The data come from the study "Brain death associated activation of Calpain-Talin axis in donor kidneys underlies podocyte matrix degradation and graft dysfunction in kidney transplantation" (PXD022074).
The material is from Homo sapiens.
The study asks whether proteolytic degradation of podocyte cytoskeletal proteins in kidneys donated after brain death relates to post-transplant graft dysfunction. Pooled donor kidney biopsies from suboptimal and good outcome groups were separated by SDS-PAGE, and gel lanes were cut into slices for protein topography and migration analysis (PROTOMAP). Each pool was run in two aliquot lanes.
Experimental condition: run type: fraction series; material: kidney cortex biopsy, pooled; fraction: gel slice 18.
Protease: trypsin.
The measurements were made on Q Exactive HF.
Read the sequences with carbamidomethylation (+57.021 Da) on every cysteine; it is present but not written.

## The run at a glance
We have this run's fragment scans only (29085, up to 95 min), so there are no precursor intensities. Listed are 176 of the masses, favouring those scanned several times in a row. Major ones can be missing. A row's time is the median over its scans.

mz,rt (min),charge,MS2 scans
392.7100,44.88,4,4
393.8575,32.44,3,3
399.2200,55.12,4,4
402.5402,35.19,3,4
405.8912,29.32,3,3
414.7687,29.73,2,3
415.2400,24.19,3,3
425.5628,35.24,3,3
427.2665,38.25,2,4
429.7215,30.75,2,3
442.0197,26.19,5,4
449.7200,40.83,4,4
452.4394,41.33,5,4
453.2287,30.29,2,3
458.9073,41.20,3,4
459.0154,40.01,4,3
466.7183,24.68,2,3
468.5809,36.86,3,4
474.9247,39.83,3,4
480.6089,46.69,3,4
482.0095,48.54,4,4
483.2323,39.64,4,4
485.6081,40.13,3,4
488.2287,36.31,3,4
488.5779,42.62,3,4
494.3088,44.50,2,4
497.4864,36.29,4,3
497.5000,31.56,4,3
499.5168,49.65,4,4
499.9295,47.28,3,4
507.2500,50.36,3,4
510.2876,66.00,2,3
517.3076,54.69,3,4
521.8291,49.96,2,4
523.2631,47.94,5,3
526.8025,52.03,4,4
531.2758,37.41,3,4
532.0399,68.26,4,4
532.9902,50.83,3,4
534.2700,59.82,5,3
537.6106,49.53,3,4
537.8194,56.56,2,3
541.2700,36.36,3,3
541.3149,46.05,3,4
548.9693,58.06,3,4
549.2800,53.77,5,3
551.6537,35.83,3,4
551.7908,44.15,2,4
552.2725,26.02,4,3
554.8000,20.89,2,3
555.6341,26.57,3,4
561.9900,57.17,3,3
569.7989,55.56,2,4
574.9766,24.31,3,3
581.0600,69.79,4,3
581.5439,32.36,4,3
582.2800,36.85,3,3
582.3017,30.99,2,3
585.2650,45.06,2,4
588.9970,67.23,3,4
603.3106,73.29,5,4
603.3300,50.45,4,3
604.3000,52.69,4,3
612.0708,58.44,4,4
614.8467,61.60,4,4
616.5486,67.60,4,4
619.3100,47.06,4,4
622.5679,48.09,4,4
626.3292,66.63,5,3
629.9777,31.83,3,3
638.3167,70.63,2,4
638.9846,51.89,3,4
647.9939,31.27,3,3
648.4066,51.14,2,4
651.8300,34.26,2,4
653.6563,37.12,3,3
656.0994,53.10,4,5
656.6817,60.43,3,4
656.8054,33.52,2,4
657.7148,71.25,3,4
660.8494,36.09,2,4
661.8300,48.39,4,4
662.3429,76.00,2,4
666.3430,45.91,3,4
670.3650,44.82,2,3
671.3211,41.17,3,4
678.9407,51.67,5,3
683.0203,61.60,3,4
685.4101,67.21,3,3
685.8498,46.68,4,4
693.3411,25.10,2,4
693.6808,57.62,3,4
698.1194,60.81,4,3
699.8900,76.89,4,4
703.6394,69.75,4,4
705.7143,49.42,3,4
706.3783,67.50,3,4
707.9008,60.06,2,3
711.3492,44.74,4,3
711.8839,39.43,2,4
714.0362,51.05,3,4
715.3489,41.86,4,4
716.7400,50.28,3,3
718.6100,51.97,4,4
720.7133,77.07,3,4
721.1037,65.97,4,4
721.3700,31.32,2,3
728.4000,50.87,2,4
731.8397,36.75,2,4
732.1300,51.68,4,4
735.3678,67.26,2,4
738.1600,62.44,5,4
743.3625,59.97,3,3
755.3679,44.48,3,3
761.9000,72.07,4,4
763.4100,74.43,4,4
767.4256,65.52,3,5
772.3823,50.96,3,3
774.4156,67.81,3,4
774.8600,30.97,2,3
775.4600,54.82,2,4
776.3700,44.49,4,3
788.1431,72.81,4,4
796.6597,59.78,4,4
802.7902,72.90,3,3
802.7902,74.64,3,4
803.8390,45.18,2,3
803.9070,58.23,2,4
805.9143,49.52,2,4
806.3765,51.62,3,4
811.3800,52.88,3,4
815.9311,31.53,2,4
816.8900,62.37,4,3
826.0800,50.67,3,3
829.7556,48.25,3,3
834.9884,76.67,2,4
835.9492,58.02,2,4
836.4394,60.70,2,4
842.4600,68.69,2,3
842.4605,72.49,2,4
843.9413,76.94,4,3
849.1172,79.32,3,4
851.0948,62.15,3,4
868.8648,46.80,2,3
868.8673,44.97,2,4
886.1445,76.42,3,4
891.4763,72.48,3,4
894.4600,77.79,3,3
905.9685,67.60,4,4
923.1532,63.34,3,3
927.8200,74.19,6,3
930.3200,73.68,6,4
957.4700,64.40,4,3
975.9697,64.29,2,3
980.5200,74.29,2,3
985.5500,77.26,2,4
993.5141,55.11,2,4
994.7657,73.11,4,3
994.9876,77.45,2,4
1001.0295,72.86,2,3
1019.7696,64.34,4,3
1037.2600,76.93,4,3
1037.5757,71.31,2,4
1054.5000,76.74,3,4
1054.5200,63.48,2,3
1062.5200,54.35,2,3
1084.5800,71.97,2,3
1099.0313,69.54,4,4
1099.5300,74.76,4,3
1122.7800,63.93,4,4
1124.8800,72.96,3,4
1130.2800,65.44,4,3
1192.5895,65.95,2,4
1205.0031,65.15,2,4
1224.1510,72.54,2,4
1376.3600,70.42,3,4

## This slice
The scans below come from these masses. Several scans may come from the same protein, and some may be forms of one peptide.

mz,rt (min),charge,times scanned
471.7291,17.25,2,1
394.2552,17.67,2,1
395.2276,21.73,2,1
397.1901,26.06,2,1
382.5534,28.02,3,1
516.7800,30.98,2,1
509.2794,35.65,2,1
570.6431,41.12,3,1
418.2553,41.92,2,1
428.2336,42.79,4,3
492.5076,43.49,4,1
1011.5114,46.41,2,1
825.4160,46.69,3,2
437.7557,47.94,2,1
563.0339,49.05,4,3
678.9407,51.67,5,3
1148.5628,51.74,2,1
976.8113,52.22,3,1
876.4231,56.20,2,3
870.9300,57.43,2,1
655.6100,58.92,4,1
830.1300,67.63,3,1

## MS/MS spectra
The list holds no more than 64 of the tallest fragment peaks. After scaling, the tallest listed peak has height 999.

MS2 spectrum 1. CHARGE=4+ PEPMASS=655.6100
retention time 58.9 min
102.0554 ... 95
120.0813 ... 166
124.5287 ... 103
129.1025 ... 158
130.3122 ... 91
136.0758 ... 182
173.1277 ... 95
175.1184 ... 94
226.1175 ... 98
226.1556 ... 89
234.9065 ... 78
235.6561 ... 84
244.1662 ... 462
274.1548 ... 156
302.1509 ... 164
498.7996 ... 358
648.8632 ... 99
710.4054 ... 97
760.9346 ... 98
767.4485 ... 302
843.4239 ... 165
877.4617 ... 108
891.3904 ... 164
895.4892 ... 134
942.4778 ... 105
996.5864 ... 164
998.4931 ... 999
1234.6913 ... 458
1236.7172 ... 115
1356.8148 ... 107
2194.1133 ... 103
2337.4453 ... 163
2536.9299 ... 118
Candidate: AVGMHSFLVVGPQALDPVVRDSVPK picked at isotope +1
How sure: 0.60
What each peak is:
imm. F	120.0813
y1-H2O	129.1025
y2-H2O	226.1556
y2	244.1662
y9 2+	498.7996
y14 2+	760.9346
b8	843.4239
b9	942.4778
y9	996.5864

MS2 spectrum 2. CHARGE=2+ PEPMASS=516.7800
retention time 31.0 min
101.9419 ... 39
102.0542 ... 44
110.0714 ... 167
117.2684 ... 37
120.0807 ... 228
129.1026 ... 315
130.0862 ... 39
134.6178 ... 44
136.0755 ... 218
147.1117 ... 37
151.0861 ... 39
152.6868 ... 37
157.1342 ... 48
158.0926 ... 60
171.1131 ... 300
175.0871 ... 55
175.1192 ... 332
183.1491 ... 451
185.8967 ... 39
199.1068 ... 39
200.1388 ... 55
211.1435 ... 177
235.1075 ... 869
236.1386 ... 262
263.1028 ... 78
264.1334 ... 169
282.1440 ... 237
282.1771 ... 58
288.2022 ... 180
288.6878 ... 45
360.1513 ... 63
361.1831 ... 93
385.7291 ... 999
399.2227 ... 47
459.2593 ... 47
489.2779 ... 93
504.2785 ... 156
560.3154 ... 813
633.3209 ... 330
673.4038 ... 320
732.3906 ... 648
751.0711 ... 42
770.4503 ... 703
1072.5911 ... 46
Candidate: DFPIAKGER
How sure: 0.99
What each peak is:
imm. E	102.0542
imm. F	120.0807
y1-NH3	158.0926
y1	175.1192
int. PI-CO	183.1491
int. AK	200.1388
int. PI	211.1435
a2	235.1075
y4-H2O 2+	236.1386
b2	263.1028
b3	360.1513
y3	361.1831
y7 2+	385.7291
y8 2+	459.2593
y4	489.2779
y5	560.3154
y6	673.4038
y7	770.4503

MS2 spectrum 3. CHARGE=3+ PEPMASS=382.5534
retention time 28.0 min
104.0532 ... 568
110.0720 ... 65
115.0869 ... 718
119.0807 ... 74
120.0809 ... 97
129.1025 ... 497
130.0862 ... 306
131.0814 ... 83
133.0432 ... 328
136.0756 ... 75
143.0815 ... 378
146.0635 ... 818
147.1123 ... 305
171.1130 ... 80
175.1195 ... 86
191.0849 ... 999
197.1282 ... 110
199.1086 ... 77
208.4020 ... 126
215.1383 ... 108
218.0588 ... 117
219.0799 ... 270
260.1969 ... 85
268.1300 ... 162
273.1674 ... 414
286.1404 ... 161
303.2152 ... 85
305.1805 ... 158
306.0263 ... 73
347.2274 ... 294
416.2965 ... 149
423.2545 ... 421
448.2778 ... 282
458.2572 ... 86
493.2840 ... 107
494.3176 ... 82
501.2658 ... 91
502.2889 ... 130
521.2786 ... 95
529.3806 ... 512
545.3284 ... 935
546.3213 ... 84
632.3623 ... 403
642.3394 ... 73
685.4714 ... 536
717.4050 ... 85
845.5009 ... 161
Candidate: AAGTCGVLLRK
How sure: 0.99
What each peak is:
a2	115.0869
y1-H2O	129.1025
y1-NH3	130.0862
imm. C(cam)	133.0432
b2	143.0815
y1	147.1123
y2	303.2152
y3	416.2965
y7 2+	423.2545
y9-H2O 2+	493.2840
y9 2+	502.2889
y4	529.3806
y6	685.4714
y7	845.5009
Probable second peptide in the scan: MSPTSLK/2 at m/z 382.20, with b2 219.0799, y2 260.1969, y3 347.2274, y4 448.2778, y5 545.3284, y6 632.3623

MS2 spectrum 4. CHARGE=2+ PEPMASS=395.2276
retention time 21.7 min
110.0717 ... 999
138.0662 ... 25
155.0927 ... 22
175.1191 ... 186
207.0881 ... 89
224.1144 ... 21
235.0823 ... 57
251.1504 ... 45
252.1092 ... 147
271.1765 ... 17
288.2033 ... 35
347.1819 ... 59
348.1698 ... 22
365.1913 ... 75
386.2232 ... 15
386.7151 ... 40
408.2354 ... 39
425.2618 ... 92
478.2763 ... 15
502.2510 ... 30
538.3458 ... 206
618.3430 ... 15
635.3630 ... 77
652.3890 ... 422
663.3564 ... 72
Candidate: HGHGLLR
How sure: 0.90
What each peak is:
imm. H	110.0717
y1	175.1191
int. GHG	252.1092
y2-NH3	271.1765
y2	288.2033
int. GHGL	365.1913
p-H2O 2+	386.2232
p-NH3 2+	386.7151
b5	502.2510
y6-NH3	635.3630
y6	652.3890

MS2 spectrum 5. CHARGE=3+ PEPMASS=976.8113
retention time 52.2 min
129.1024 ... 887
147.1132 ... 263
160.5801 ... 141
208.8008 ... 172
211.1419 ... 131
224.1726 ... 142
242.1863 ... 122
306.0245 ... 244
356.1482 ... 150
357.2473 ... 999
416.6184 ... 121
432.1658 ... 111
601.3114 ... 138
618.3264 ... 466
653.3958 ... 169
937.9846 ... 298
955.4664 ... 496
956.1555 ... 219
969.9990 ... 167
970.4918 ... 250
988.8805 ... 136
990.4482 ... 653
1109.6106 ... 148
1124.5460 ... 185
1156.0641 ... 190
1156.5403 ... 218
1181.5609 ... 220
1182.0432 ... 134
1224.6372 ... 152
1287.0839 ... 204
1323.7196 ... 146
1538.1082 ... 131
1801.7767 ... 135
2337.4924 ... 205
Candidate: KLNFN(deam)GEGEPEELM(ox)VDNWRPAQPLK
How sure: 0.85
What each peak is:
y1-H2O	129.1024
y1	147.1132
int. PL	211.1419
b2-H2O	224.1726
b2	242.1863
y3	357.2473
b5	618.3264
y6	653.3958
y16-CH4SO 2+	937.9846
y16 2+	969.9990
b9	990.4482
y9	1109.6106
y20 2+	1156.0641
y10	1224.6372
y22 2+	1287.0839
y11	1323.7196
b16-H2O	1801.7767

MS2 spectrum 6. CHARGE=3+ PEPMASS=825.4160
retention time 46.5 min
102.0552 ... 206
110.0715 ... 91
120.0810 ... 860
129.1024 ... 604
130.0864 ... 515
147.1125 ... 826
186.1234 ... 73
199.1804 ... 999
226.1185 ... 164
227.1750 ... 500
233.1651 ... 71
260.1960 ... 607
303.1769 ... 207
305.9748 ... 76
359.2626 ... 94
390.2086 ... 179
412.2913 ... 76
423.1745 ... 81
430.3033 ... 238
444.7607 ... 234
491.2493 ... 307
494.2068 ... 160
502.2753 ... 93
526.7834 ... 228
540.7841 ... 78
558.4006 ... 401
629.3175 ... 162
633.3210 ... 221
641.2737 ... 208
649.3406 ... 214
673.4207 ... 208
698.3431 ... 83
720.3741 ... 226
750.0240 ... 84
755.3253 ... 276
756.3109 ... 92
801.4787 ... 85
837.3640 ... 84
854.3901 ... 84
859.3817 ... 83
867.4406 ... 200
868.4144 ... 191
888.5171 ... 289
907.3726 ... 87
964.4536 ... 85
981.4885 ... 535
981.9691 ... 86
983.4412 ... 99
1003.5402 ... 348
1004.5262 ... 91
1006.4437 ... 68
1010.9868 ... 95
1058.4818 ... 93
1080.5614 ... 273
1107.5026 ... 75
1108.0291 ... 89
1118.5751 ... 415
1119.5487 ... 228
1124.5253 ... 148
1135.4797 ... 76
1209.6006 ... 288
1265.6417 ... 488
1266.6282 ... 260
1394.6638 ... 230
Candidate: ILNNGHAFNVEFDDSQDKAVLK
How sure: 0.99
What each peak is:
imm. E	102.0552
imm. H	110.0715
imm. F	120.0810
y1-H2O	129.1024
y1-NH3	130.0864
y1	147.1125
a2	199.1804
b2	227.1750
y2	260.1960
y3	359.2626
y4-H2O	412.2913
int. NNGH	423.1745
y4	430.3033
y8 2+	444.7607
b9 2+	491.2493
y9 2+	502.2753
b10 2+	540.7841
y5	558.4006
y11 2+	633.3210
b6	649.3406
y6	673.4207
b7	720.3741
y20 3+	750.0240
y7	801.4787
b8	867.4406
y8	888.5171
b9-NH3	964.4536
b9	981.4885
y17 2+	981.9691
y9	1003.5402
b19 2+	1058.4818
b10	1080.5614
b20 2+	1108.0291
y10	1118.5751
y20 2+	1124.5253
b11	1209.6006
y11	1265.6417
y12	1394.6638

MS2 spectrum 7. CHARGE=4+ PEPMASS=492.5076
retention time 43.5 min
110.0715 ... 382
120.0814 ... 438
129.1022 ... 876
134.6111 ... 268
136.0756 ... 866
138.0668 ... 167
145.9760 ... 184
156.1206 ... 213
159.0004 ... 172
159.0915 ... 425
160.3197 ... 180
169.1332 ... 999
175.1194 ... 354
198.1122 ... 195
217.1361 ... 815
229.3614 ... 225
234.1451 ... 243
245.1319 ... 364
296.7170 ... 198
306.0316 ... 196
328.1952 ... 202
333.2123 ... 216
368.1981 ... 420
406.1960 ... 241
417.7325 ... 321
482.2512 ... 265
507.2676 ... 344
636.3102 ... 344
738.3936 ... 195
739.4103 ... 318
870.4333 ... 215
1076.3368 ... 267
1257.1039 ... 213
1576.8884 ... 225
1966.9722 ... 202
Candidate: ARAHGLEVEPSALEQGFR
How sure: 0.90
What each peak is:
imm. H	110.0715
imm. F	120.0814
y1	175.1194
b7 2+	368.1981
b8 2+	417.7325
b9 2+	482.2512
y4	507.2676
y5	636.3102
y16 2+	870.4333

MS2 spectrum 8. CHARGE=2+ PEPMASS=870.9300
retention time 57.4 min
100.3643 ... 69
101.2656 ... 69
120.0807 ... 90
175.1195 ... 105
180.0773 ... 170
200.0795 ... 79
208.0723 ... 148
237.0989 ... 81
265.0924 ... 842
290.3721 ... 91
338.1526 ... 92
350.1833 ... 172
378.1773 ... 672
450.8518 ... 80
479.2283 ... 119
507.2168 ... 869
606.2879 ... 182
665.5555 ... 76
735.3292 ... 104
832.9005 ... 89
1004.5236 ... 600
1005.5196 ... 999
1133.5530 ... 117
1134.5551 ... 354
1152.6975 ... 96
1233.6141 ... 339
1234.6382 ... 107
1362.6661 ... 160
Candidate: AHGLEVEPSALEQ(deam)GFR
How sure: 0.70
What each peak is:
imm. F	120.0807
y1	175.1195
y9	1005.5196
y10	1134.5551
b12	1233.6141
b13	1362.6661

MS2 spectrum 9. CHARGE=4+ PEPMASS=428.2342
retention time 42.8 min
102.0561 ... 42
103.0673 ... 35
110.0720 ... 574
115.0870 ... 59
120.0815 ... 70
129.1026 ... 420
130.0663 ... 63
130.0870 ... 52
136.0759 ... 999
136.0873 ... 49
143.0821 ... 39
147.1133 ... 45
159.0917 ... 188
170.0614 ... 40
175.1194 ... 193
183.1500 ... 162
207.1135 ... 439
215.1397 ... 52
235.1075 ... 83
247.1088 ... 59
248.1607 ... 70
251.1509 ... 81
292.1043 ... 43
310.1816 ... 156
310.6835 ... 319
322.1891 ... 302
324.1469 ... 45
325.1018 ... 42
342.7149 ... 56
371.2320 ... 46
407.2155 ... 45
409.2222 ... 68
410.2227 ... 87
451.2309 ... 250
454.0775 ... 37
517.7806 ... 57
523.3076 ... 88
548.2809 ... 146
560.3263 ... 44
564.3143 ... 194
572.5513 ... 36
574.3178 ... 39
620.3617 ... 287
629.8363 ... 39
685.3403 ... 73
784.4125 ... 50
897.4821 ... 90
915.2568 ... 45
Candidate: KYAAELHLVHWNTK
How sure: 0.99
What each peak is:
imm. E	102.0561
imm. H	110.0720
y1-H2O	129.1026
y1-NH3	130.0870
imm. Y	136.0759
y1	147.1133
imm. W	159.0917
y2	248.1607
b7 2+	407.2155
int. AELH	451.2309
y8 2+	517.7806
y4	548.2809
y9 2+	574.3178
y10-H2O 2+	629.8363
y5	685.3403
y6	784.4125
y7	897.4821

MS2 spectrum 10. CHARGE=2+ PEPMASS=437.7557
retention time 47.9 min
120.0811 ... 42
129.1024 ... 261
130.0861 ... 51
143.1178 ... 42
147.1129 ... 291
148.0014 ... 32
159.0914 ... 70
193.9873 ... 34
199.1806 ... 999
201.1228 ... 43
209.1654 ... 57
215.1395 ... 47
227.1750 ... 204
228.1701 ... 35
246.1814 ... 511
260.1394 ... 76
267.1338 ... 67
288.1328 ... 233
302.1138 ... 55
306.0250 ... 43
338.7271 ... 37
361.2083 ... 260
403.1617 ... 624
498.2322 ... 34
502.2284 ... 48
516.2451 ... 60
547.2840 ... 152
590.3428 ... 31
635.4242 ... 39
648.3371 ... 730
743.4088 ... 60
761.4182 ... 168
Candidate: LLTWDVK
How sure: 0.99
What each peak is:
y1-H2O	129.1024
y1-NH3	130.0861
y1	147.1129
imm. W	159.0914
a2	199.1806
b2-H2O	209.1654
int. LT	215.1395
b2	227.1750
y2-H2O	228.1701
y2	246.1814
int. TW-CO	260.1394
int. TW	288.1328
int. WD	302.1138
y3	361.2083
int. TWD	403.1617
int. TWDV	502.2284
int. LTWD	516.2451
y4	547.2840
y5	648.3371
y6-H2O	743.4088
y6	761.4182

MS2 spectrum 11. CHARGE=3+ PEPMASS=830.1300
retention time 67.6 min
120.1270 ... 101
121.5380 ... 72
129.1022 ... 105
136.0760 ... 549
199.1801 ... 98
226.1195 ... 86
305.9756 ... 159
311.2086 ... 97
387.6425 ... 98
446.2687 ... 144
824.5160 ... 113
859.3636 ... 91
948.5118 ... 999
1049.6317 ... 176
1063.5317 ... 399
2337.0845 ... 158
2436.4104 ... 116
Candidate: LLIKQDIPAGLYVDPYELASLR picked at isotope +1
How sure: 0.60
What each peak is:
imm. Y	136.0760
a2	199.1801
y4	446.2687
b7	824.5160
y8	948.5118
b10	1049.6317
y9	1063.5317

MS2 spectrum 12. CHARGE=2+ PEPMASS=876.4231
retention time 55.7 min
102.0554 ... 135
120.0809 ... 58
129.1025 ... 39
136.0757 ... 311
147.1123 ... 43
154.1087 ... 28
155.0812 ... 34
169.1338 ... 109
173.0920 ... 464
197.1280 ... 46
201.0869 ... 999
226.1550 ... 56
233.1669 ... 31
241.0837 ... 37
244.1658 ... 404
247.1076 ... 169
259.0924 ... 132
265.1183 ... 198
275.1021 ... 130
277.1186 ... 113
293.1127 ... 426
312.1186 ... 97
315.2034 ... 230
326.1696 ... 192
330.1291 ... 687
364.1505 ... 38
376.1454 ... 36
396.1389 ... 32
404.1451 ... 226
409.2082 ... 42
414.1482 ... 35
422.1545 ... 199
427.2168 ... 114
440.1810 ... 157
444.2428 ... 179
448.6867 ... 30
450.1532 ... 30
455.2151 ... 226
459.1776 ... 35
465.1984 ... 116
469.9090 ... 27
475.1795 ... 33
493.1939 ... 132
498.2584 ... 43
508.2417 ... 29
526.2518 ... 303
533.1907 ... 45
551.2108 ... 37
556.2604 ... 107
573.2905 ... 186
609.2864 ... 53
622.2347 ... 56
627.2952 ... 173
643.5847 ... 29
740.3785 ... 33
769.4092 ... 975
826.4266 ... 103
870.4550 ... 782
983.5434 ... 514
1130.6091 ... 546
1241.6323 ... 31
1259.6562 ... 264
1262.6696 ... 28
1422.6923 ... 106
Candidate: AEEYEFLTPVEEAPK
How sure: 0.99
What each peak is:
imm. E	102.0554
imm. F	120.0809
y1-H2O	129.1025
imm. Y	136.0757
y1	147.1123
int. PV-CO	169.1338
a2	173.0920
int. PV	197.1280
b2	201.0869
y2-H2O	226.1550
int. EE-H2O	241.0837
y2	244.1658
int. EE	259.0924
int. EY-CO	265.1183
int. EY-H2O	275.1021
int. EF	277.1186
int. EY	293.1127
b3-H2O	312.1186
y3	315.2034
int. PVE	326.1696
b3	330.1291
int. EEY-H2O	404.1451
int. EEY	422.1545
y4-NH3	427.2168
int. YEF	440.1810
y4	444.2428
int. PVEE	455.2151
a4	465.1984
b4-H2O	475.1795
b4	493.1939
int. PVEEA	526.2518
y5-NH3	556.2604
y5	573.2905
b5	622.2347
y7	769.4092
y8	870.4550
y9	983.5434
y10	1130.6091
y11-H2O	1241.6323
y11	1259.6562

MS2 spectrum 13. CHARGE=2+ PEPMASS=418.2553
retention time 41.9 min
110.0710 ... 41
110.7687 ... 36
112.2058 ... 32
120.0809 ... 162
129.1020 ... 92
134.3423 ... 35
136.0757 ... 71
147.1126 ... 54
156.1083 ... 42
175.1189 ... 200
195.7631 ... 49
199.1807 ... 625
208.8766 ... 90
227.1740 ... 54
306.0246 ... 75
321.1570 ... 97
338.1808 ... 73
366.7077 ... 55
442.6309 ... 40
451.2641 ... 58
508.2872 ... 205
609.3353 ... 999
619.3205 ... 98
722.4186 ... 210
Candidate: LLTGLYR
How sure: 0.99
What each peak is:
imm. Y	136.0757
y1	175.1189
a2	199.1807
b2	227.1740
y2-NH3	321.1570
y2	338.1808
y3	451.2641
y4	508.2872
y5	609.3353
y6	722.4186

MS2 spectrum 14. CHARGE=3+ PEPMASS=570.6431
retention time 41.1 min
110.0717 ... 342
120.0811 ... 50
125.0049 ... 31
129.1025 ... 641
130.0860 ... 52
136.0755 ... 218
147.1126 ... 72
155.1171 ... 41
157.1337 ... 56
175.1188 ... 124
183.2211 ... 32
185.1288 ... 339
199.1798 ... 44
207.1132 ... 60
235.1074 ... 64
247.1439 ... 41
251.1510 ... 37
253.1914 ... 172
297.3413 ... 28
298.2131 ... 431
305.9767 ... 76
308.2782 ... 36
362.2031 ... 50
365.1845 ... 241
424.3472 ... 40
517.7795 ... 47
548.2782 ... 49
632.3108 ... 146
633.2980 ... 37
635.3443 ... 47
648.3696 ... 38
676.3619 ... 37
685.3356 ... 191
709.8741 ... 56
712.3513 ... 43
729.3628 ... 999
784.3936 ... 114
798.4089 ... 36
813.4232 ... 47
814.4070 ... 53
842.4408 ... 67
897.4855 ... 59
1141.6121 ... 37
The same neutral mass as scan 9, at another charge, but 2 min earlier. Shared peaks include that scan's y1, y4, y5, y7 and y8 2+.
Candidate: KYAAELHLVHWNTK
How sure: 0.99
What each peak is:
imm. H	110.0717
y1-H2O	129.1025
y1-NH3	130.0860
imm. Y	136.0755
y1	147.1126
y3	362.2031
y8 2+	517.7795
y4	548.2782
a6	648.3696
b6	676.3619
y5	685.3356
y12 2+	709.8741
y6	784.3936
b7	813.4232
y7	897.4855
Probable second peptide in the scan: LAIIPGGGGTQR/2 at m/z 570.33, with y1 175.1188, b2 185.1288, b3 298.2131, y7 632.3108, y8 729.3628, y9 842.4408

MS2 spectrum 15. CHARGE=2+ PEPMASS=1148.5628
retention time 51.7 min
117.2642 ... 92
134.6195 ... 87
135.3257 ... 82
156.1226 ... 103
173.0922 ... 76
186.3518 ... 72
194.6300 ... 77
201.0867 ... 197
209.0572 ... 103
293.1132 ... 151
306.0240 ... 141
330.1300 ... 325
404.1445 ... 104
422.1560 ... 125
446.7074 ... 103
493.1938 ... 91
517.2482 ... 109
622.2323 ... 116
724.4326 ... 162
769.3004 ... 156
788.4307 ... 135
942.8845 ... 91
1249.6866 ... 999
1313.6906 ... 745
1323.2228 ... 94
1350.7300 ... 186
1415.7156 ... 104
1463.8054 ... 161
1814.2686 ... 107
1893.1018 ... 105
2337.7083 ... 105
Compared with scan 12, this peptide measures about 544.28 Da heavier. Shared peaks include that scan's b2, b3, b4 and b5. Shifted by that mass: scan 12's y2 to 788.4307 (y7 here), y7 to 1313.6906 (y12 here).
Candidate: AEEYEFLTPVEEAPKGM(ox)LAR
How sure: 0.90
What each peak is:
a2	173.0922
b2	201.0867
b3	330.1300
int. EEY-H2O	404.1445
int. EEY	422.1560
b4	493.1938
b5	622.2323
b6	769.3004
y7	788.4307
y12-CH4SO	1249.6866
y12	1313.6906
y13-CH4SO	1350.7300

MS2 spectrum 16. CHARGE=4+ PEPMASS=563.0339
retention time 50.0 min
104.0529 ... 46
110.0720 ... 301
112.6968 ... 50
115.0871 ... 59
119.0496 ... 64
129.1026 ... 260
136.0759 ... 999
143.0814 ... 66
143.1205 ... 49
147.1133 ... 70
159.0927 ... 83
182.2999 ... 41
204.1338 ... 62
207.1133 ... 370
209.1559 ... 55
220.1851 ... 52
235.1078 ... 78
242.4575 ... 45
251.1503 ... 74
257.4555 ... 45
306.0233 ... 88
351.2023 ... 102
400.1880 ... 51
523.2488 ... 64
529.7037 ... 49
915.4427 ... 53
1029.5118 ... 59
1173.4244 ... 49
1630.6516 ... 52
Candidate: YAAELHLVHWNTKYGDFGK
How sure: 0.90
What each peak is:
imm. H	110.0720
int. AA-CO	115.0871
y1-H2O	129.1026
imm. Y	136.0759
int. AA	143.0814
y1	147.1133
imm. W	159.0927
y2	204.1338
a2	207.1133
b2	235.1078
int. LH	251.1503
y3	351.2023
y5	523.2488
y8	915.4427
y9	1029.5118

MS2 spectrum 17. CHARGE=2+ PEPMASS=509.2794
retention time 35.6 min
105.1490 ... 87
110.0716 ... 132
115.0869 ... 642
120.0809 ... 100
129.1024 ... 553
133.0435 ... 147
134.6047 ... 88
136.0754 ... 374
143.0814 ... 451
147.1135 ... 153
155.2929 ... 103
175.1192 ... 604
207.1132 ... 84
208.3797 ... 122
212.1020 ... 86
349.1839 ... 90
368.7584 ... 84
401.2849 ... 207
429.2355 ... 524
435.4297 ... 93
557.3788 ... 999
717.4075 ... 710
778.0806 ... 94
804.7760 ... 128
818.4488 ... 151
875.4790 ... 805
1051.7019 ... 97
Relative to scan 3, this peptide measures about 128.09 Da lighter. Shared peaks include that scan's b2. Moved by the same mass: scan 3's y2 to 175.1192 (y1 here), y4 to 401.2849 (y3 here), y6 to 557.3788 (y5 here), y7 to 717.4075 (y6 here).
Candidate: AAGTCGVLLR
How sure: 0.99
What each peak is:
a2	115.0869
imm. C(cam)	133.0435
b2	143.0814
y1	175.1192
y3	401.2849
y8-H2O 2+	429.2355
y5	557.3788
y6	717.4075
y7	818.4488
y8	875.4790

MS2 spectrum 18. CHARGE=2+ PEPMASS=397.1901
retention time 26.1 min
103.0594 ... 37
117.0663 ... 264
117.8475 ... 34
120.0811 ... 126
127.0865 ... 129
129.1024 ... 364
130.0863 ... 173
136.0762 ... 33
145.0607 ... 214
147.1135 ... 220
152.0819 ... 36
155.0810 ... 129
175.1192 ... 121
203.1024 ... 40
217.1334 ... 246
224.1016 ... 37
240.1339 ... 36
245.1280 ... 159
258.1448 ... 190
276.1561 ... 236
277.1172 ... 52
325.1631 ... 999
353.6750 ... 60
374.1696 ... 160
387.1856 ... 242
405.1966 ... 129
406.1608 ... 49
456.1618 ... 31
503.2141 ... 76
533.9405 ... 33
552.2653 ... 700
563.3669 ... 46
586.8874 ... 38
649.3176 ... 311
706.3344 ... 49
Candidate: SGPFEEK
How sure: 0.99
What each peak is:
a2	117.0663
imm. F	120.0811
int. GP-CO	127.0865
y1-H2O	129.1024
y1-NH3	130.0863
b2	145.0607
y1	147.1135
int. GP	155.0810
int. PF-CO	217.1334
b3-H2O	224.1016
int. PF	245.1280
y2-H2O	258.1448
y2	276.1561
int. FE	277.1172
y5 2+	325.1631
y6 2+	353.6750
int. PFE	374.1696
y3-H2O	387.1856
y3	405.1966
int. FEE	406.1608
int. PFEE	503.2141
y4	552.2653
y5	649.3176
y6	706.3344

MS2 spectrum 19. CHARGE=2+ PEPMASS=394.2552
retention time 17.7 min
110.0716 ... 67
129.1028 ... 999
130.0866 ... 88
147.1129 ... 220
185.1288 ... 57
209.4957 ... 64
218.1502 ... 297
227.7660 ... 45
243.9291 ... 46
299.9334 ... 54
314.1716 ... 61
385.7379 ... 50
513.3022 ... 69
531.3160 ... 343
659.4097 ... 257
Candidate: KKLAEAK
How sure: 0.99
What each peak is:
y1-H2O	129.1028
y1-NH3	130.0866
y1	147.1129
int. LA	185.1288
y2	218.1502
int. LAE	314.1716
p-NH3 2+	385.7379
y5-H2O	513.3022
y5	531.3160
y6	659.4097

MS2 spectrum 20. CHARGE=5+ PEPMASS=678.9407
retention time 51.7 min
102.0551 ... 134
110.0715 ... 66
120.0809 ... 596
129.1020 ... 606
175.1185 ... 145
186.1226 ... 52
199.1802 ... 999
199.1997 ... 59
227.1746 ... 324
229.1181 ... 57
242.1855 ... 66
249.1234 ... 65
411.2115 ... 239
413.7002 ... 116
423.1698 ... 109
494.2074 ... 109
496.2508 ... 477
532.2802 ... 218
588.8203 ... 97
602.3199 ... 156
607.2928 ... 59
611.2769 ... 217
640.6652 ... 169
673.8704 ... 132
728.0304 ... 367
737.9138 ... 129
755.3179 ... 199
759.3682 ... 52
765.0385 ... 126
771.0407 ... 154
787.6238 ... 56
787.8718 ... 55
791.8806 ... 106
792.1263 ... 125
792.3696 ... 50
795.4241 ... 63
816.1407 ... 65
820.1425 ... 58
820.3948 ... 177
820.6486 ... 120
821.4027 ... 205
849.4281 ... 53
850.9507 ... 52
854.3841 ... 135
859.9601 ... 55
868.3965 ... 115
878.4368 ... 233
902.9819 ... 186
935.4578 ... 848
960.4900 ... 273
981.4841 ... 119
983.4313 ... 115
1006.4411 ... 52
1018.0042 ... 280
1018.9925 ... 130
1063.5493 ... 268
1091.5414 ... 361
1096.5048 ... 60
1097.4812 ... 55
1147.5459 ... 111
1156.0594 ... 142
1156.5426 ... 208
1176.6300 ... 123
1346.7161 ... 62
Compared with scan 6, this peptide measures about 916.44 Da heavier. The peaks in common include that scan's b2 and b9. Shifted by that mass, divided by the ion's charge: that scan's y1 to 1063.5493 (y10 here), y2 to 1176.6300 (y11 here), y4 to 1346.7161 (y13 here), y8 2+ to 902.9819 (y17 2+ here), y9 2+ to 960.4900 (y18 2+ here).
Candidate: ILNNGHAFNVEFDDSQDKAVLKGGPLDGTYR
How sure: 0.99
What each peak is:
imm. E	102.0551
imm. H	110.0715
imm. F	120.0809
y1	175.1185
int. KG	186.1226
a2	199.1802
b2	227.1746
int. VE	229.1181
int. LK	242.1855
y7 2+	411.2115
int. NNGH	423.1698
y4	496.2508
y10 2+	532.2802
y11 2+	588.8203
y17 3+	602.3199
y5	611.2769
y18 3+	640.6652
y13 2+	673.8704
y20 3+	728.0304
y14 2+	737.9138
y21 3+	771.0407
y15 2+	795.4241
y7	821.4027
b8-H2O	849.4281
y16-NH3 2+	850.9507
y8	878.4368
y17 2+	902.9819
y9	935.4578
y18 2+	960.4900
b9	981.4841
y19 2+	1018.0042
y10	1063.5493
y20 2+	1091.5414
y21-NH3 2+	1147.5459
y21 2+	1156.0594
y11	1176.6300
y13	1346.7161

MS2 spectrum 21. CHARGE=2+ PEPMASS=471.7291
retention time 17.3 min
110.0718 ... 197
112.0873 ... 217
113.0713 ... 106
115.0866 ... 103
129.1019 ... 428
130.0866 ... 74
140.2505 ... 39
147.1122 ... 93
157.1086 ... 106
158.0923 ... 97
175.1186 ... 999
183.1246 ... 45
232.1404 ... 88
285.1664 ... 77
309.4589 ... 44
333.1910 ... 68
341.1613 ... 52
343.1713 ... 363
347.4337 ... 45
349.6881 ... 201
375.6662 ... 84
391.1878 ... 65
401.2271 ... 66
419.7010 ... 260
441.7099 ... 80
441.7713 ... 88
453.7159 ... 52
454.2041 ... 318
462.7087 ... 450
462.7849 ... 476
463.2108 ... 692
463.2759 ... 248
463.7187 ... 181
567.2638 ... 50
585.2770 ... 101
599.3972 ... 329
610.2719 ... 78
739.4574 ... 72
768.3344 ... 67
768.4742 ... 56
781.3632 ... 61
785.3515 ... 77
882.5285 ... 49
Candidate: SGGRDHTGR
How sure: 0.95
What each peak is:
imm. H	110.0718
imm. R-NH3	112.0873
y1-H2O	157.1086
y1-NH3	158.0923
y1	175.1186
y2	232.1404
y3	333.1910
b4-NH3	341.1613
b8-H2O 2+	375.6662
y7-NH3 2+	391.1878
y8-NH3 2+	419.7010
p-NH3 2+	463.2108
y5-H2O	567.2638
y5	585.2770
b6	610.2719
b8	768.3344
y7-NH3	781.3632

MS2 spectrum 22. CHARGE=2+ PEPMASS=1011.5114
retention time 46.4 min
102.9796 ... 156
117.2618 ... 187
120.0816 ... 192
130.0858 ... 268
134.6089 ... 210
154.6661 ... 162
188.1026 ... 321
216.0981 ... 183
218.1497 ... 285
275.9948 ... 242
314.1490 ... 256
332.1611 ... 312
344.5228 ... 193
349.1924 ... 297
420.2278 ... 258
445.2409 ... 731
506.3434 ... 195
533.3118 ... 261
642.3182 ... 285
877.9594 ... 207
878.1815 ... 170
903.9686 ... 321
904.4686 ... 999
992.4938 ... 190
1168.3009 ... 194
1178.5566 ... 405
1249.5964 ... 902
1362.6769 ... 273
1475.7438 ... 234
Candidate: NTPSFLIACNKQDIAMAK
How sure: 0.99
What each peak is:
imm. F	120.0816
y1-NH3	130.0858
a2	188.1026
b2	216.0981
y2	218.1497
y3-NH3	332.1611
y3	349.1924
y4	420.2278
int. PSFL	445.2409
y5	533.3118
b6-H2O	642.3182
y16 2+	903.9686
y10	1178.5566
y11	1249.5964
y12	1362.6769
y13	1475.7438

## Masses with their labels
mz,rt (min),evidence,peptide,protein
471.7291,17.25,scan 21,SGGRDHTGR,MRPL2
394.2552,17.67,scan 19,KKLAEAK,SNF8 (or a close relative)
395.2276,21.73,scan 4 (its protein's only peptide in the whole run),HGHGLLR,ALS2 (rests on one peptide)
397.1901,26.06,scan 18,SGPFEEK,MRPL2
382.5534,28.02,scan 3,AAGTCGVLLRK,MRPL2
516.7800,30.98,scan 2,DFPIAKGER,CA2
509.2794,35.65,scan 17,AAGTCGVLLR,MRPL2
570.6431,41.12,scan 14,KYAAELHLVHWNTK,CA2
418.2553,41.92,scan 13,LLTGLYR,SRPRB
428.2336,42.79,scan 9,KYAAELHLVHWNTK,CA2
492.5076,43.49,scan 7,ARAHGLEVEPSALEQGFR,HDHD3
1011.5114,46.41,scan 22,NTPSFLIACNKQDIAMAK,SRPRB
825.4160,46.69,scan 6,ILNNGHAFNVEFDDSQDKAVLK,CA2
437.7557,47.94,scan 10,LLTWDVK,HDHD3
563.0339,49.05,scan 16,YAAELHLVHWNTKYGDFGK,CA2
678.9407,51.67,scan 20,ILNNGHAFNVEFDDSQDKAVLKGGPLDGTYR,CA2
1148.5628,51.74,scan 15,AEEYEFLTPVEEAPKGM(ox)LAR,ARHGDIA
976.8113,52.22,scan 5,KLNFN(deam)GEGEPEELM(ox)VDNWRPAQPLK,CA2
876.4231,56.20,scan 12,AEEYEFLTPVEEAPK,ARHGDIA
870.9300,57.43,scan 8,AHGLEVEPSALEQ(deam)GFR (uncertain),"HDHD3, if the peptide is right"
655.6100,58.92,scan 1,AVGMHSFLVVGPQALDPVVRDSVPK picked at isotope +1 (uncertain),"HDHD3, if the peptide is right"
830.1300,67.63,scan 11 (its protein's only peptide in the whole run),LLIKQDIPAGLYVDPYELASLR picked at isotope +1 (uncertain),"PIGX (or a close relative), if the peptide is right (rests on one peptide)"

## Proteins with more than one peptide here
- Scans 2, 5, 6, 9, 14, 16 and 20: 6 peptides of Carbonic anhydrase 2 (CA2, P00918). These scans cover residues 19-27, 59-89, 113-132 and 227-251 of its 260 residues.
- Scans 3, 17, 18 and 21: 4 peptides of Large ribosomal subunit protein uL2m (MRPL2, Q5T653). These scans cover residues 82-90, 119-125 and 209-219 of its 305 residues.
- Scans 7 and 10: 2 peptides of Haloacid dehalogenase-like hydrolase domain-containing protein 3 (HDHD3, Q9BSH5). These scans cover residues 9-15 and 33-50 of its 251 residues. Scans 1 and 8 may belong here too.
- Scans 12 and 15: 2 peptides of Rho GDP-dissociation inhibitor 1 (ARHGDIA, P52565). These scans cover residues 153-172 of its 204 residues.
- Scans 13 and 22: 2 peptides of Signal recognition particle receptor subunit beta (SRPRB, Q9Y5M8). These scans cover residues 84-90 and 171-188 of its 271 residues.